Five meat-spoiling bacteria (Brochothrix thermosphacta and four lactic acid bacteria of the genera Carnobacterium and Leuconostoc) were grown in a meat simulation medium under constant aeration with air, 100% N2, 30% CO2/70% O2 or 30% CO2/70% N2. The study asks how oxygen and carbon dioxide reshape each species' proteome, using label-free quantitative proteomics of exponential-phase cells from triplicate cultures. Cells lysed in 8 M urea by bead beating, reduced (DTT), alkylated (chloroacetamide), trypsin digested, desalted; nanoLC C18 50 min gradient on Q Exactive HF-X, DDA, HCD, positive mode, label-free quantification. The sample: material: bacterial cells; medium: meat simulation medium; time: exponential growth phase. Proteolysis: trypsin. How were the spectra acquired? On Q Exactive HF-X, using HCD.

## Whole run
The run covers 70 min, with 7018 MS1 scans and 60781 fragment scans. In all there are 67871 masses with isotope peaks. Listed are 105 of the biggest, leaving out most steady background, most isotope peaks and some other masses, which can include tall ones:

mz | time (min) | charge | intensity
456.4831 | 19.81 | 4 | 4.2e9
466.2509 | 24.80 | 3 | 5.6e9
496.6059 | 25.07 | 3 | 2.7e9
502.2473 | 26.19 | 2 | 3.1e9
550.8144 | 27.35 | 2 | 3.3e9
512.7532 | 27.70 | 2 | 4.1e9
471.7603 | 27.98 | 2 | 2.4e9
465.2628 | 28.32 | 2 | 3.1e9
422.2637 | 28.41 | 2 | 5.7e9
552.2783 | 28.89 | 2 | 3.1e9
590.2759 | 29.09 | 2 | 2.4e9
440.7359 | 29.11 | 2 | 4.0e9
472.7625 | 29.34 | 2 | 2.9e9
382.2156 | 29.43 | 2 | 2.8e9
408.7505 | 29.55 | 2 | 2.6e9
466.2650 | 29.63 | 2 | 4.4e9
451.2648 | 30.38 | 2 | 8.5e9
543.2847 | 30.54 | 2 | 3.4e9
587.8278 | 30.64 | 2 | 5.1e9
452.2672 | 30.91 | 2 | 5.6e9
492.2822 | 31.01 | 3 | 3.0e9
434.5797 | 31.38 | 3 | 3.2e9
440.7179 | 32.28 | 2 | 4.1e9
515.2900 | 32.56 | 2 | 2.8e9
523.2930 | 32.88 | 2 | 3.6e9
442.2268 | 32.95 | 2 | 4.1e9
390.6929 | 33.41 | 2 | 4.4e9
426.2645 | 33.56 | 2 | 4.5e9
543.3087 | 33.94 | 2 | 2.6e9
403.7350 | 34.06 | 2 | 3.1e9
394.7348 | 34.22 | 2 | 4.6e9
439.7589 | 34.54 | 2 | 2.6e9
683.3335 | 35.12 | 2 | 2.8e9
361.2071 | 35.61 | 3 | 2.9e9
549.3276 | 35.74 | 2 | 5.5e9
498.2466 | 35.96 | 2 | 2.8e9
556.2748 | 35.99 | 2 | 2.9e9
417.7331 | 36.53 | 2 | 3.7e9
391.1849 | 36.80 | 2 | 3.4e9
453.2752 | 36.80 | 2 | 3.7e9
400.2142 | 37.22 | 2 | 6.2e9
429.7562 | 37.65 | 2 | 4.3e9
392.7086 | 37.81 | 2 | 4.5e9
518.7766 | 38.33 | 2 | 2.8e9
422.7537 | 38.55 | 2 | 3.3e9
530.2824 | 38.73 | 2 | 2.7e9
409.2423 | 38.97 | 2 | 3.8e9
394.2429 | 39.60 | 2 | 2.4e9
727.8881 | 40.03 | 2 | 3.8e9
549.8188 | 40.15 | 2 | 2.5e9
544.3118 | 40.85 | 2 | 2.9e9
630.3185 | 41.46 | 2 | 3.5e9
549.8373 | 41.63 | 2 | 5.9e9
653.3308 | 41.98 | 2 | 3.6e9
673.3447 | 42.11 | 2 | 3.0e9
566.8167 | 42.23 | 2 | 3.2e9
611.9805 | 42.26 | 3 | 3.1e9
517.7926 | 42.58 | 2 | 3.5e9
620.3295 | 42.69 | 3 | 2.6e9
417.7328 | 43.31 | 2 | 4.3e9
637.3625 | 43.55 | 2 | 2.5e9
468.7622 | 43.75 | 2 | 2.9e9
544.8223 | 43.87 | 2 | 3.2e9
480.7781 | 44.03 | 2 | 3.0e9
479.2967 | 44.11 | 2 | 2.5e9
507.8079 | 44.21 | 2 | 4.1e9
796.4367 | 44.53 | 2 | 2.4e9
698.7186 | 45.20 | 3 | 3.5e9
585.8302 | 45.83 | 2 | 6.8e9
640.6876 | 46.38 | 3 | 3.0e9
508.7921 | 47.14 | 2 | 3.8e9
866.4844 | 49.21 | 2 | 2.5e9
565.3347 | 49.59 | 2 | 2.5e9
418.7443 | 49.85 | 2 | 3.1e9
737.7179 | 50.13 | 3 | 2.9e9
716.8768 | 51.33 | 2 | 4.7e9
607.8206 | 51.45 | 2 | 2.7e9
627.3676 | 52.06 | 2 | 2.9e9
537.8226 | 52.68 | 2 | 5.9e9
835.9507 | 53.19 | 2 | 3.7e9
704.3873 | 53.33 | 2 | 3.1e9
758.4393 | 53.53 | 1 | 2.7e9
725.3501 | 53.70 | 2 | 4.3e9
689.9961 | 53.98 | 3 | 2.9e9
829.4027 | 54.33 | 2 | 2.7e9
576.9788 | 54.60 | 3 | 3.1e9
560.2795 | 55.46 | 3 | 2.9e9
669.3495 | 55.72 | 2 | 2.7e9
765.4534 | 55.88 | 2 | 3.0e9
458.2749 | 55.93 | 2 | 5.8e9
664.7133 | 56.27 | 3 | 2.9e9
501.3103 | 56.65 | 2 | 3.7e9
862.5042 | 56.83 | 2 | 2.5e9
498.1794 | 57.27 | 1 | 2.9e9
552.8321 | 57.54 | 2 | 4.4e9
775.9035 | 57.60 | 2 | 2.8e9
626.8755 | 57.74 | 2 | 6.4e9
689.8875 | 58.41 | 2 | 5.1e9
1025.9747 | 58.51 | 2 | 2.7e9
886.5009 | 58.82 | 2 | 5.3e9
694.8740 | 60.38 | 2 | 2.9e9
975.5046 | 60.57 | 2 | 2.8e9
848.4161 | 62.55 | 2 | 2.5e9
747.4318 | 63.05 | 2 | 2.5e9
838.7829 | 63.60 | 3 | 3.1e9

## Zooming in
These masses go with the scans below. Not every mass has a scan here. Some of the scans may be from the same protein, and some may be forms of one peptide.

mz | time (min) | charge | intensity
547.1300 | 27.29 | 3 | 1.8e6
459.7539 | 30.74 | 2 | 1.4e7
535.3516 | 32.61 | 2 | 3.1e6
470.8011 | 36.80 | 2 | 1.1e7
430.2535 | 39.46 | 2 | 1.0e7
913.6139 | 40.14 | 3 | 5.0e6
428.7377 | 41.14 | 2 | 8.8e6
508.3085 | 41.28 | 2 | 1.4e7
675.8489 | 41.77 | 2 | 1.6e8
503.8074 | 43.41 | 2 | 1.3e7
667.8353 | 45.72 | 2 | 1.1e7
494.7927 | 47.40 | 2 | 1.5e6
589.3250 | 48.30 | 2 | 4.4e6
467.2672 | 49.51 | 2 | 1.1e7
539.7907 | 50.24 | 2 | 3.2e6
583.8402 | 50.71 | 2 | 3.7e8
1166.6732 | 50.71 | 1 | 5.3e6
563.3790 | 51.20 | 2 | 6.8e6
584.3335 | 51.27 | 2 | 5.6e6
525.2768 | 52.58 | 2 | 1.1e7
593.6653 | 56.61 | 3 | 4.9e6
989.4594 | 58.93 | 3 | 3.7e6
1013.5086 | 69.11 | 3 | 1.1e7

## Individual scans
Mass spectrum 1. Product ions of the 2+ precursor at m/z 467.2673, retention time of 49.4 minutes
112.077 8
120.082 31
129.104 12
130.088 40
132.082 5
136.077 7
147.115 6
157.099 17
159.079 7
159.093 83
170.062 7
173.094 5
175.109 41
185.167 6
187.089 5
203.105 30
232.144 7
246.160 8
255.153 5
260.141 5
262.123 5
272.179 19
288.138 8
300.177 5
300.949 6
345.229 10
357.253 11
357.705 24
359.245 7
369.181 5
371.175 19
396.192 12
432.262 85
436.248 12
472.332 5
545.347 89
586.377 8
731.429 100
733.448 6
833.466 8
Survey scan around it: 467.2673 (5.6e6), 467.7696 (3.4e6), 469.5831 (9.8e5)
First choice: TTWLSIGR
Probability correct: 90%
Peak identities: y6 731.43, y5 545.35, y4 432.26, immonium W 159.09, a2 175.11, b2 203.11, y6-NH3²⁺ 357.71, WL-CO internal 272.18, b3-H2O 371.18, y3 345.23, TW internal 288.14, y2 232.14, WL internal 300.18, TW-CO internal 260.14

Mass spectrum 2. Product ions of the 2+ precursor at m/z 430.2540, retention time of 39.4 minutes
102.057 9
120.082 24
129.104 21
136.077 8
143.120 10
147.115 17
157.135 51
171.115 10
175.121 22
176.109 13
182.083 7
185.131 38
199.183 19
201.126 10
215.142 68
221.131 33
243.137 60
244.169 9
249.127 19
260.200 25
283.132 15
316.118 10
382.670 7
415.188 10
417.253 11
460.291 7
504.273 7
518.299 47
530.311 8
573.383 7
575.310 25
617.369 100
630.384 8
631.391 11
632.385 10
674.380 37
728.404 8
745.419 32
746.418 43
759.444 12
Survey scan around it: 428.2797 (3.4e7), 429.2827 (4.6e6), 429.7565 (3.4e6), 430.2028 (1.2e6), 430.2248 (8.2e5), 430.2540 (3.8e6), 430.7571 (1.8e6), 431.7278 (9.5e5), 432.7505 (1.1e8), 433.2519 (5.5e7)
First choice: LEVTIER
Probability correct: 99%
From: 3-hydroxyacyl-[acyl-carrier-protein] dehydratase FabZ (fabZ, A0AB35FXX7)
Peak identities: y5 617.37, a2 215.14, b2 243.14, y4 518.30, y6 746.42, y1 175.12, y3 417.25, VT internal 201.13, immonium E 102.06, y6-H2O 728.40

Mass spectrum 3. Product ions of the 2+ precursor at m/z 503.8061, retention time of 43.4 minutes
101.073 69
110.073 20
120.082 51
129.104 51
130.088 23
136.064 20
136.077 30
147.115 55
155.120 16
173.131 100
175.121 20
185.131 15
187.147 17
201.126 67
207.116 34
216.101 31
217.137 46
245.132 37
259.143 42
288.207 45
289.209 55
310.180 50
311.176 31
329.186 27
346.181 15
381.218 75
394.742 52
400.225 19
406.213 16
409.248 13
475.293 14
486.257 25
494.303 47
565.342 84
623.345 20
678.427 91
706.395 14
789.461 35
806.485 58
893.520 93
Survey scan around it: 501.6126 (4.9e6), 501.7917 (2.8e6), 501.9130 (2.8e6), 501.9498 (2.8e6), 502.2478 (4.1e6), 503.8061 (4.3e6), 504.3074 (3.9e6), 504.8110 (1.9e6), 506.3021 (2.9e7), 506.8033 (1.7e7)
First choice: LSQLAIAYK
Probability correct: 99%
From: 3-dehydroquinate synthase (aroB, A0AB35G176)
Peak identities: a2 173.13, y8 893.52, y6 678.43, y5 565.34, y3 381.22, immonium Q 101.07, b2 201.13, y7 806.49, y1 147.12, y1-H2O 129.10, y2 310.18, y4 494.30, y7-NH3 789.46, SQ internal 216.10, b3-H2O 311.18, immonium Y 136.08, b3 329.19, y1-NH3 130.09, SQLA internal 400.23, LA internal 185.13

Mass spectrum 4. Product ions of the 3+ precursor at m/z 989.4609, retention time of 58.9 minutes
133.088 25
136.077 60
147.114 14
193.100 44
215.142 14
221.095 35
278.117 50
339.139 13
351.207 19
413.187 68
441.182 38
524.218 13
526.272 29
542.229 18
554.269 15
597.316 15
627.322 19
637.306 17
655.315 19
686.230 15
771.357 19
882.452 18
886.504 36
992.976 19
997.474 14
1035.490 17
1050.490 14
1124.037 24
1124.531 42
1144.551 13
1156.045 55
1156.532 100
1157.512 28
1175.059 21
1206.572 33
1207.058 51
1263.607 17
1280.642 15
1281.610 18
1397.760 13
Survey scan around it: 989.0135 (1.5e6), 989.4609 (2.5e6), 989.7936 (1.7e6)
First choice: GYGYITPDDGGEDVFVHFN(deam)GIDM(ox)VGFK
Probability correct: 99%
From: Cold-shock protein (KII88_01060, A0AB35FXI5)
Peak identities: y21²⁺ 1156.53, a4 413.19, immonium Y 136.08, y22²⁺ 1207.06, b3 278.12, a2 193.10, y21-CH4SO²⁺ 1124.53, b4 441.18, b2 221.10, a5 526.27, y22-CH4SO²⁺ 1175.06, y3 351.21, y18²⁺ 992.98, b6 655.32, a6 627.32, y8 882.45, y11 1281.61, y11-H2O 1263.61, b6-H2O 637.31, y5 597.32, b5 554.27, y9 997.47, y19²⁺ 1050.49, y1 147.11, IT internal 215.14, y10 1144.55

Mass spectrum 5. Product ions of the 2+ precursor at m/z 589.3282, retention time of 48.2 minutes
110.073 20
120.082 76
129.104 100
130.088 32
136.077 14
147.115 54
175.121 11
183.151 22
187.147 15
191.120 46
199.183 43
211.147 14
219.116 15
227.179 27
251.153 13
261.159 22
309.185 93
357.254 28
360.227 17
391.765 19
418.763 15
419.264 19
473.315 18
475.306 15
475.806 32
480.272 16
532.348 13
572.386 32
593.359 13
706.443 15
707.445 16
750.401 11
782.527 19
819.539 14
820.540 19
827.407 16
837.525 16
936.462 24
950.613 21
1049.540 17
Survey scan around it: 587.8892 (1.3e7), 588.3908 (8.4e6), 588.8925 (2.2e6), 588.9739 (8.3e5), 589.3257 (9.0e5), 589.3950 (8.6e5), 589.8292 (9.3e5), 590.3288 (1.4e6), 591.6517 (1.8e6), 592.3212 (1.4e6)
First choice: KLADMPDFIK
Probability correct: 90%
From: 3-dehydroquinate synthase (aroB, A0AB35G176)
Peak identities: y1-H2O 129.10, immonium F 120.08, y1 147.12, y1-NH3 130.09, y8 936.46, y9 1049.54

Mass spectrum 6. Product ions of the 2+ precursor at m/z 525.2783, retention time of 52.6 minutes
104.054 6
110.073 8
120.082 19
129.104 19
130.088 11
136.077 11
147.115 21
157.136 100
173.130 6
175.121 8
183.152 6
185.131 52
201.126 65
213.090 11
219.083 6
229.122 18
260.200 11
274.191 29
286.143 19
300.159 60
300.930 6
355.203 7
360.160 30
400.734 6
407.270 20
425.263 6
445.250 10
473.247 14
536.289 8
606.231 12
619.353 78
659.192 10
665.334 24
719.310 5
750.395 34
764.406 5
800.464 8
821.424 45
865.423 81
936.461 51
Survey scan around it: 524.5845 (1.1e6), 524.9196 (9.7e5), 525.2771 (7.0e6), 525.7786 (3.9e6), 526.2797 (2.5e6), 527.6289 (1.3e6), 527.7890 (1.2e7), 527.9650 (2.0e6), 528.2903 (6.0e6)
First choice: LADMPDFIK
Probability correct: 99%
From: 3-dehydroquinate synthase (aroB, A0AB35G176)
Peak identities: a2 157.14, y7 865.42, y5 619.35, b3 300.16, b2 185.13, y8 936.46, y6 750.40, PDF internal 360.16, y1 147.12, y3 407.27, immonium F 120.08, y1-H2O 129.10, PDFI internal 473.25, y2 260.20, PD internal 213.09, y1-NH3 130.09, immonium M 104.05

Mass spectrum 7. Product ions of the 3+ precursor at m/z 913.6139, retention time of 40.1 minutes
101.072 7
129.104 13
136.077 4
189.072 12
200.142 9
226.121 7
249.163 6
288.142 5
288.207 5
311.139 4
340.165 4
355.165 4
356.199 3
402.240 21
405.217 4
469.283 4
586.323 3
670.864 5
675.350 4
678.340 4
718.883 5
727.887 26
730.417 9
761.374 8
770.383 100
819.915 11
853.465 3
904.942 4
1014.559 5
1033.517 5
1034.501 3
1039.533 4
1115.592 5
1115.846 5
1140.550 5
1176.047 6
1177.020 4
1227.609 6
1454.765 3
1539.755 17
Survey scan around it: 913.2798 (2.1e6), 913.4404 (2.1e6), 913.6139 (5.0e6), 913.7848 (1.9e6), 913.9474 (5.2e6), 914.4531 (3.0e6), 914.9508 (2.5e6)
First choice: no peptide assigned

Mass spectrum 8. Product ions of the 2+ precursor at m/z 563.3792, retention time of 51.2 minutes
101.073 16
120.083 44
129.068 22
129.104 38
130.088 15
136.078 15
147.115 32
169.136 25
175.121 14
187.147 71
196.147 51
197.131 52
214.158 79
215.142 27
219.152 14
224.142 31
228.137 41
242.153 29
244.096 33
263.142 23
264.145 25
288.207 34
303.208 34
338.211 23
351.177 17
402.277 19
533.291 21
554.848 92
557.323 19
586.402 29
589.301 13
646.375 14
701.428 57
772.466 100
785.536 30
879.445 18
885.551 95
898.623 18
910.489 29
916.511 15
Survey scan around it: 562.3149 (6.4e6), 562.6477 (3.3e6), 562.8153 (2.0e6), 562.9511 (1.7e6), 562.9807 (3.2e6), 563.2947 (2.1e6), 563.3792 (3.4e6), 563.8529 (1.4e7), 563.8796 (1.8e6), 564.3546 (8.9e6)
First choice: GGILNLVALKK
Probability correct: 90%
From: 3-dehydroquinate synthase (aroB, A0AB35G176)
Peak identities: precursor-NH3²⁺ 554.85, b3 228.14, y1-H2O 129.10, y1 147.12, y7 785.54, y8 898.62, y1-NH3 130.09

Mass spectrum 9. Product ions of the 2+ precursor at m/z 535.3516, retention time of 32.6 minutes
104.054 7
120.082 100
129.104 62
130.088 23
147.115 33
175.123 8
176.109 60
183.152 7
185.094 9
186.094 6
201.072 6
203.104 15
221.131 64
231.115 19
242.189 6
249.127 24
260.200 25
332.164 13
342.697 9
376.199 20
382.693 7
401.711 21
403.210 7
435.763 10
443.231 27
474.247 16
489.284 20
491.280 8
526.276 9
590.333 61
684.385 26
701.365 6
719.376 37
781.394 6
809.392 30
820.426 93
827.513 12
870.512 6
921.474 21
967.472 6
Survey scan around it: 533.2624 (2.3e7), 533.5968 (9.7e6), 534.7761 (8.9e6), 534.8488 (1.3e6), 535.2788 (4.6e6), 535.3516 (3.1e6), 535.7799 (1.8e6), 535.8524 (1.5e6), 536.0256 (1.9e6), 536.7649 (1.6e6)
First choice: no reliable match

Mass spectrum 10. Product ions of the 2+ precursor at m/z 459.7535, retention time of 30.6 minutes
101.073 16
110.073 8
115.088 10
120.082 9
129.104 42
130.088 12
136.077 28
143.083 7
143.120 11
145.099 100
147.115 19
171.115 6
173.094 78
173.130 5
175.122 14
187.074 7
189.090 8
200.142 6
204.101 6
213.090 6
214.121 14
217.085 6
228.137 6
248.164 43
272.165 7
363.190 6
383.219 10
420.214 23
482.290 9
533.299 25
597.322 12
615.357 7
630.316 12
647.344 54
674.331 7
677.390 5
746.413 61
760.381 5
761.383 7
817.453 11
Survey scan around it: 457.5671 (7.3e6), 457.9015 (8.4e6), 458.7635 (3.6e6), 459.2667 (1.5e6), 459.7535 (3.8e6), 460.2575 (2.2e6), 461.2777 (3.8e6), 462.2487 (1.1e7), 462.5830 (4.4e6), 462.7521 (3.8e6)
First choice: TAVNLGDTK
Probability correct: 99%
From: 3-dehydroquinate synthase (aroB, A0AB35G176)
Peak identities: a2 145.10, b2 173.09, y7 746.41, y6 647.34, y2 248.16, y1-H2O 129.10, y5 533.30, y4 420.21, y1 147.12, VN internal 214.12, y1-NH3 130.09, y6-NH3 630.32, y8 817.45, AV-CO internal 143.12, DT-CO internal 189.09, b3 272.17, NL internal 228.14, AV internal 171.12, DT internal 217.09, NL-CO internal 200.14, y3 363.19
Likely co-fragmented peptide: KNSATIYDVAHR (3+, m/z 458.92): y1 175.12, y3 383.22, y4 482.29, y5 597.32, b6 615.36, y6 760.38

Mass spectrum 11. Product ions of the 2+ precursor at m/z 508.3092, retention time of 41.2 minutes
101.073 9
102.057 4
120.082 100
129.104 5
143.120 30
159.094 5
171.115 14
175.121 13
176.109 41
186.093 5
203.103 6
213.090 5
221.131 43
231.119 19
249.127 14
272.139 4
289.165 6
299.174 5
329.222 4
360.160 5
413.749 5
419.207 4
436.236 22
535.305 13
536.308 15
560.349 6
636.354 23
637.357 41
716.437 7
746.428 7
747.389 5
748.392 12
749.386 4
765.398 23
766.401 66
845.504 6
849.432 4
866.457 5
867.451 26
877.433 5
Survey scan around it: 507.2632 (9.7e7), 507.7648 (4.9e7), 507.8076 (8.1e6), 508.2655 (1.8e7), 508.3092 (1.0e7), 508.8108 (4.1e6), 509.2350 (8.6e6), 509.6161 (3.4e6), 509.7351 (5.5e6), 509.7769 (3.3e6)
First choice: GIVWIGDKK
Probability correct: 60%
From: 3-hydroxyacyl-[acyl-carrier-protein] dehydratase FabZ (fabZ, A0AB35FXX7), if the peptide is right
Peak identities: a2 143.12, b2 171.12, y6 746.43, y7 845.50, y5 560.35, immonium W 159.09

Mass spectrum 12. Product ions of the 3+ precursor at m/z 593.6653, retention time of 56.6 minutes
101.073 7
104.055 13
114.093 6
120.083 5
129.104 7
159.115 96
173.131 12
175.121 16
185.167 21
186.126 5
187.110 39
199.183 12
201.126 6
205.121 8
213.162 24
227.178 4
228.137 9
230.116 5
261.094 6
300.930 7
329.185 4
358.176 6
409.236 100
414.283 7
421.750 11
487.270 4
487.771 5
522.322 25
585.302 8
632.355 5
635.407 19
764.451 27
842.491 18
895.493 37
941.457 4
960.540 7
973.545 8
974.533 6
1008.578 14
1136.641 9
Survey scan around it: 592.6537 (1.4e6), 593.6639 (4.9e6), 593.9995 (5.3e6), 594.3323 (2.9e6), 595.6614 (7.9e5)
First choice: SVLNTQQIMEIIPHR
Probability correct: 99%
From: 3-hydroxyacyl-[acyl-carrier-protein] dehydratase FabZ (fabZ, A0AB35FXX7)
Peak identities: y3 409.24, a2 159.12, b2 187.11, y7 895.49, y6 764.45, y4 522.32, VL internal 213.16, VL-CO internal 185.17, y5 635.41, y1 175.12, y8 1008.58, immonium M 104.06, II-CO internal 199.18, y9 1136.64, LN internal 228.14, y3²⁺ 205.12, immonium Q 101.07, ME internal 261.09, TQQ internal 358.18, TQ internal 230.12, II internal 227.18, LNT internal 329.19

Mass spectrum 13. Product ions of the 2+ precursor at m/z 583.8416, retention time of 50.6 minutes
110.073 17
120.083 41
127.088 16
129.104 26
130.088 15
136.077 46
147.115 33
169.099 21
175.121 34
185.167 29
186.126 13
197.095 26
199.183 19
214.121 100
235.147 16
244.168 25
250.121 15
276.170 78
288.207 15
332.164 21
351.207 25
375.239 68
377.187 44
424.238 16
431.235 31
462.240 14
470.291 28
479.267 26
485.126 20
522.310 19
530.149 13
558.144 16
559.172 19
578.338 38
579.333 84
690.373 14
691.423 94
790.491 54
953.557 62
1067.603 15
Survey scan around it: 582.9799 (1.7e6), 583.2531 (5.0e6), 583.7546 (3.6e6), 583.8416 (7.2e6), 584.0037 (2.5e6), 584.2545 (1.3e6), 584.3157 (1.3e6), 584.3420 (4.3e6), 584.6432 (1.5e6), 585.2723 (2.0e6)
First choice: VNYVLVQGFK
Probability correct: 99%
From: Cold-shock protein (KII88_01060, A0AB35FXI5)
Peak identities: b2 214.12, y6 691.42, y8 953.56, y7 790.49, immonium Y 136.08, b3 377.19, immonium F 120.08, y5 578.34, y1 147.12, y4 479.27, y1-H2O 129.10, b2-NH3 197.10, y3 351.21, y9 1067.60, y1-NH3 130.09, y4-NH3 462.24, a2 186.13

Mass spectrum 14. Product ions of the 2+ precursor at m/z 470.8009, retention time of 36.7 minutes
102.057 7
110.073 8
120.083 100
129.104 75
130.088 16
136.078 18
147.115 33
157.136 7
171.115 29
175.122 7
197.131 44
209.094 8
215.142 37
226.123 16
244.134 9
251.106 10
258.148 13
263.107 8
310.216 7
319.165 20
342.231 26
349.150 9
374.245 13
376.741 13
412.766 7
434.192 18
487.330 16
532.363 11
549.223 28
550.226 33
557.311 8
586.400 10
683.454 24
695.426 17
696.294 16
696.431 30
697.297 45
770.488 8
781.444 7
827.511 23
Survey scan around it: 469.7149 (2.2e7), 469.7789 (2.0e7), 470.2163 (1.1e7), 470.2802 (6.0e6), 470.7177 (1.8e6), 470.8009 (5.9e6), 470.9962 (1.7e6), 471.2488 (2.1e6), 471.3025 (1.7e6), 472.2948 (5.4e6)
First choice: IGSPVIVQK
Probability correct: 99%
From: 3-dehydroquinate synthase (aroB, A0AB35G176)
Peak identities: y1-H2O 129.10, y1 147.12, b2 171.12, y6²⁺ 342.23, y6 683.45, y8 827.51, y4 487.33, y1-NH3 130.09, y3 374.25, b3 258.15, y7-H2O²⁺ 376.74, y5 586.40, y7 770.49, PVI internal 310.22

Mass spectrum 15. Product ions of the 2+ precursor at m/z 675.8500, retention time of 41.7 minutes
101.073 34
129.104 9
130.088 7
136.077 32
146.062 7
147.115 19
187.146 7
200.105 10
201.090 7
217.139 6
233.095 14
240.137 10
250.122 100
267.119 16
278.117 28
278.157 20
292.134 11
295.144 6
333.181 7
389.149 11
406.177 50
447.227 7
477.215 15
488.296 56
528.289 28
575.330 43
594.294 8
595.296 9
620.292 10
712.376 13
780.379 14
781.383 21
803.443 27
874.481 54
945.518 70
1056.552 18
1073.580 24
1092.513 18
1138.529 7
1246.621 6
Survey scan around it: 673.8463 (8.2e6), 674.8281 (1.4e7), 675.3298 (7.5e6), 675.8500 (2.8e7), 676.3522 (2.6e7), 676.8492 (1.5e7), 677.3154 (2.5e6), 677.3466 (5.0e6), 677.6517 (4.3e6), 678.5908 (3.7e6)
First choice: NYQAAEVSPIMK
Probability correct: 99%
From: Cold-shock protein (KII88_01060, A0AB35FXI5)
Peak identities: a2 250.12, y9 945.52, y4 488.30, y8 874.48, b3 406.18, y5 575.33, immonium Q 101.07, immonium Y 136.08, b2 278.12, y10-H2O²⁺ 528.29, y7 803.44, y10 1073.58, y2 278.16, y1 147.12, y10-NH3 1056.55, b4 477.22, b3-NH3 389.15, YQ internal 292.13, QA internal 200.11, y1-H2O 129.10, AE internal 201.09, y1-NH3 130.09

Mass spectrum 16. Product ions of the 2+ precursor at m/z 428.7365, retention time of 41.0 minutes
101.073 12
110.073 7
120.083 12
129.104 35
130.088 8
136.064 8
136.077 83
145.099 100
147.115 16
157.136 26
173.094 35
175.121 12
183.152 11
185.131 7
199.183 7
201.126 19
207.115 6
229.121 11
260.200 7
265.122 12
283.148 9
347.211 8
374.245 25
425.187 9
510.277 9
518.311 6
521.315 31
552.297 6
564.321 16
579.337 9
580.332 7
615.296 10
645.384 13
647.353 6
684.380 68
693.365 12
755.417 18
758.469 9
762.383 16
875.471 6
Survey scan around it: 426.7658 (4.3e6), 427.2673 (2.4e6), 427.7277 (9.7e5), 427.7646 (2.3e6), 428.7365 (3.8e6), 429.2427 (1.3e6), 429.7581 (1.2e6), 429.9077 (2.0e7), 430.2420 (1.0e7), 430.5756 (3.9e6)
First choice: TAYFGGIK
Probability correct: 99%
From: 3-hydroxyacyl-[acyl-carrier-protein] dehydratase FabZ (fabZ, A0AB35FXX7)
Peak identities: a2 145.10, immonium Y 136.08, y6 684.38, y1-H2O 129.10, b2 173.09, y5 521.32, y4 374.25, y7 755.42, y1 147.12, immonium F 120.08, YFGG internal 425.19, y1-NH3 130.09, y2 260.20

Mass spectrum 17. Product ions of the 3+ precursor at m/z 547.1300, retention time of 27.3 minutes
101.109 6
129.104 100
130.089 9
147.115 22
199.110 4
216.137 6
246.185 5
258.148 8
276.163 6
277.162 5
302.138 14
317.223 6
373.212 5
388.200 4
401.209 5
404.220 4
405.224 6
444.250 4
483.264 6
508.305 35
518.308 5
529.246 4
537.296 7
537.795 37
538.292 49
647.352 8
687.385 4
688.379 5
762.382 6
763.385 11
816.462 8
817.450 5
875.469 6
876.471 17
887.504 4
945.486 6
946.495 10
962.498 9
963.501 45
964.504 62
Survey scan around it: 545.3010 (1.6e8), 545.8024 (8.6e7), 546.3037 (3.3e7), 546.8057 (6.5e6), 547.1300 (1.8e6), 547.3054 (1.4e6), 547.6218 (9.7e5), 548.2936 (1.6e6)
First choice: unknown

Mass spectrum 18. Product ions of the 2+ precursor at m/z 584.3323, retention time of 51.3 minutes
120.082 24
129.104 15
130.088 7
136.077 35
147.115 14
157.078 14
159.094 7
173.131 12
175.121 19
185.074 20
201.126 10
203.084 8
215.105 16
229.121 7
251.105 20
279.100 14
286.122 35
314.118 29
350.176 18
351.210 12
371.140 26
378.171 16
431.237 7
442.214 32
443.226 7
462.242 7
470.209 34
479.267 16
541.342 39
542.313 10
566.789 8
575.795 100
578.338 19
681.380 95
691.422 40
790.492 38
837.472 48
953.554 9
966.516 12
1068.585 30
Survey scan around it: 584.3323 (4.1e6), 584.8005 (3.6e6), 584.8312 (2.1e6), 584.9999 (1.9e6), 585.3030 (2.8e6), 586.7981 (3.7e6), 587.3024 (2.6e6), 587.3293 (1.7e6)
Against scan 13, the neutral mass is about 0.98 Da heavier. Shared peaks include that scan's y1, y3, y4, y5, y6, y7 and y8. Moved by the same mass: that scan's b2 to 215.11, b3 to 378.17, y9 to 1068.59.
First choice: VN(deam)YVLVQGFK
Probability correct: 99%
From: Cold-shock protein (KII88_01060, A0AB35FXI5)
Peak identities: y6 691.42, y7 790.49, immonium Y 136.08, y9 1068.59, immonium F 120.08, y5 578.34, a3 350.18, b2 215.11, b3 378.17, y4 479.27, y1-H2O 129.10, y1 147.12, y3 351.21, y8 953.55, y1-NH3 130.09, y4-NH3 462.24

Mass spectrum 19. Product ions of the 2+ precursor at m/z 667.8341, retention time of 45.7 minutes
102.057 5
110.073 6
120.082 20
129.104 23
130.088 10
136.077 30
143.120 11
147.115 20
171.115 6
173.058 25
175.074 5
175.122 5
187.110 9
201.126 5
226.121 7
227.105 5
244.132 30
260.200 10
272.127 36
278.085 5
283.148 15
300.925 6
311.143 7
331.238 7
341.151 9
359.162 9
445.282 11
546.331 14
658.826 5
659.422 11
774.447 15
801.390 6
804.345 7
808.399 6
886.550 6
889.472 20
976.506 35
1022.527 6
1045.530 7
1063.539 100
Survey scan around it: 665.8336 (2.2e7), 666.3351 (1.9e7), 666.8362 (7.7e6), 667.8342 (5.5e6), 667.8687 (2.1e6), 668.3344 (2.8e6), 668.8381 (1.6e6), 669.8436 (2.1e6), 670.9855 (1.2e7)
First choice: DGVSSDDLTNALK
Probability correct: 99%
From: 3-dehydroquinate synthase (aroB, A0AB35G176)
Peak identities: y10 1063.54, b3 272.13, y9 976.51, a3 244.13, b2 173.06, y1-H2O 129.10, y1 147.12, y8 889.47, y7 774.45, y5 546.33, y4 445.28, y6 659.42, y2 260.20, y1-NH3 130.09, VS internal 187.11, b4 359.16, b4-H2O 341.15, y3 331.24, y10-H2O 1045.53, precursor-H2O²⁺ 658.83, SS internal 175.07

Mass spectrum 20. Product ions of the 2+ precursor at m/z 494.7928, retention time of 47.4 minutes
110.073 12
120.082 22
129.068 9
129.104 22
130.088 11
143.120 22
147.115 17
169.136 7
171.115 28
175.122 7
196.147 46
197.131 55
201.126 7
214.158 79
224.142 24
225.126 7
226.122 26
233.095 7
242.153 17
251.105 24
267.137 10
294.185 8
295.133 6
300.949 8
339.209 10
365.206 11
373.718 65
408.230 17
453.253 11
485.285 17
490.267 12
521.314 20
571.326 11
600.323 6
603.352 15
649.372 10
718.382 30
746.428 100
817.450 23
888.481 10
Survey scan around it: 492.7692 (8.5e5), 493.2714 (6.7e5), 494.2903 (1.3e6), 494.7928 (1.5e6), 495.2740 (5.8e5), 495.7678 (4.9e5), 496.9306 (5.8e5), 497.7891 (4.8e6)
First choice: QLPQINFK via the M+1 peak
Probability correct: 99%
From: ECF transporter S component (KII88_06270, A0AB35G032)
Peak identities: y6 746.43, a2 214.16, y6²⁺ 373.72, PQ internal 226.12, b2-H2O 224.14, immonium F 120.08, y1-H2O 129.10, y4 521.31, y1 147.12, y3 408.23, precursor-H2O²⁺ 485.29, b2 242.15, y1-NH3 130.09, y6-NH3²⁺ 365.21, PQIN internal 453.25, y5 649.37, b3 339.21, y2 294.19, b2-NH3 225.13, PQINF internal 600.32

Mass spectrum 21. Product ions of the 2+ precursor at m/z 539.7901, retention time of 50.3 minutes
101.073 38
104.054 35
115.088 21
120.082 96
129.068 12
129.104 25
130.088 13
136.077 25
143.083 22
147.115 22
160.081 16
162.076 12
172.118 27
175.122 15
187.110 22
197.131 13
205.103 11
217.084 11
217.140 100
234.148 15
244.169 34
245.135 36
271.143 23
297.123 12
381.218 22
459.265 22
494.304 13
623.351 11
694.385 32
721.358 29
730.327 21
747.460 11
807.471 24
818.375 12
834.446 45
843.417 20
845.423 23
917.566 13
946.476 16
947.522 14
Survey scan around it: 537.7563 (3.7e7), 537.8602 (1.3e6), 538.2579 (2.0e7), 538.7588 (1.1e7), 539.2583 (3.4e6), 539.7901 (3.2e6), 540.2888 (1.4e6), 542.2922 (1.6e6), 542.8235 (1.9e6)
First choice: MLINDFTPK
Probability correct: 99%
From: Uncharacterized protein (KII88_05100, A0AB35FZG9)
Peak identities: a2 217.14, immonium F 120.08, y7 834.45, b2 245.14, immonium M 104.05, y2 244.17, y6 721.36, y1-H2O 129.10, y1 147.12, y8 947.52, y1-NH3 130.09
Likely co-fragmented peptide: AAQLAEIFSK (2+, m/z 539.31): b2 143.08, y2 234.15, b3 271.14, y3 381.22, y4 494.30, y5 623.35, y6 694.39, y7 807.47

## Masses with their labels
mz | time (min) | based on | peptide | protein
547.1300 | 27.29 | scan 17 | unassigned | -
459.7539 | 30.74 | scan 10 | TAVNLGDTK | aroB
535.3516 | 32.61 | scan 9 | unassigned | -
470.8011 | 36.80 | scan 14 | IGSPVIVQK | aroB
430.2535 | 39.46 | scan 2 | LEVTIER | fabZ
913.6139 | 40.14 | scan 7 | unassigned | -
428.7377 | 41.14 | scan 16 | TAYFGGIK | fabZ
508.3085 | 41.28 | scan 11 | GIVWIGDKK (uncertain) | fabZ, if the peptide is right
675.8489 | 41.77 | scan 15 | NYQAAEVSPIMK | Cold-shock protein (A0AB35FXI5)
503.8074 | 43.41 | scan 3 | LSQLAIAYK | aroB
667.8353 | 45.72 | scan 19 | DGVSSDDLTNALK | aroB
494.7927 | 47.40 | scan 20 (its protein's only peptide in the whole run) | QLPQINFK via the M+1 peak | ECF transporter S component (A0AB35G032) (rests on one peptide)
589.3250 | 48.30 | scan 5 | KLADMPDFIK | aroB
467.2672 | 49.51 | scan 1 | TTWLSIGR | -
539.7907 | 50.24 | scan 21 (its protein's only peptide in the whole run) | MLINDFTPK | Uncharacterized protein (A0AB35FZG9) (rests on one peptide)
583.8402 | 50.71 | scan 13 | VNYVLVQGFK | Cold-shock protein (A0AB35FXI5)
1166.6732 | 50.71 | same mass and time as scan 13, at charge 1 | VNYVLVQGFK | Cold-shock protein (A0AB35FXI5)
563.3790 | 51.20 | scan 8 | GGILNLVALKK | aroB
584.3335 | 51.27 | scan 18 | VN(deam)YVLVQGFK | Cold-shock protein (A0AB35FXI5)
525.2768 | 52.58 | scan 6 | LADMPDFIK | aroB
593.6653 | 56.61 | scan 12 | SVLNTQQIMEIIPHR | fabZ
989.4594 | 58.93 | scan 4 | GYGYITPDDGGEDVFVHFN(deam)GIDM(ox)VGFK | Cold-shock protein (A0AB35FXI5)
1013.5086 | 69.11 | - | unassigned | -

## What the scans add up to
- Scans 2, 12 and 16: 3 peptides of 3-hydroxyacyl-[acyl-carrier-protein] dehydratase FabZ (fabZ, A0AB35FXX7). These scans cover residues 2-16, 84-91 and 107-113 of its 143 residues. Scan 11 may belong here too.
- Scans 3, 5, 6, 8, 10, 14 and 19: 7 peptides of 3-dehydroquinate synthase (aroB, A0AB35G176). These scans cover residues 144-152, 217-225, 280-292 and 324-353 of its 353 residues.
- Scans 4, 13, 15 and 18: 3 peptides of Cold-shock protein (KII88_01060, A0AB35FXI5). These scans cover residues 14-40 and 48-69 of its 74 residues.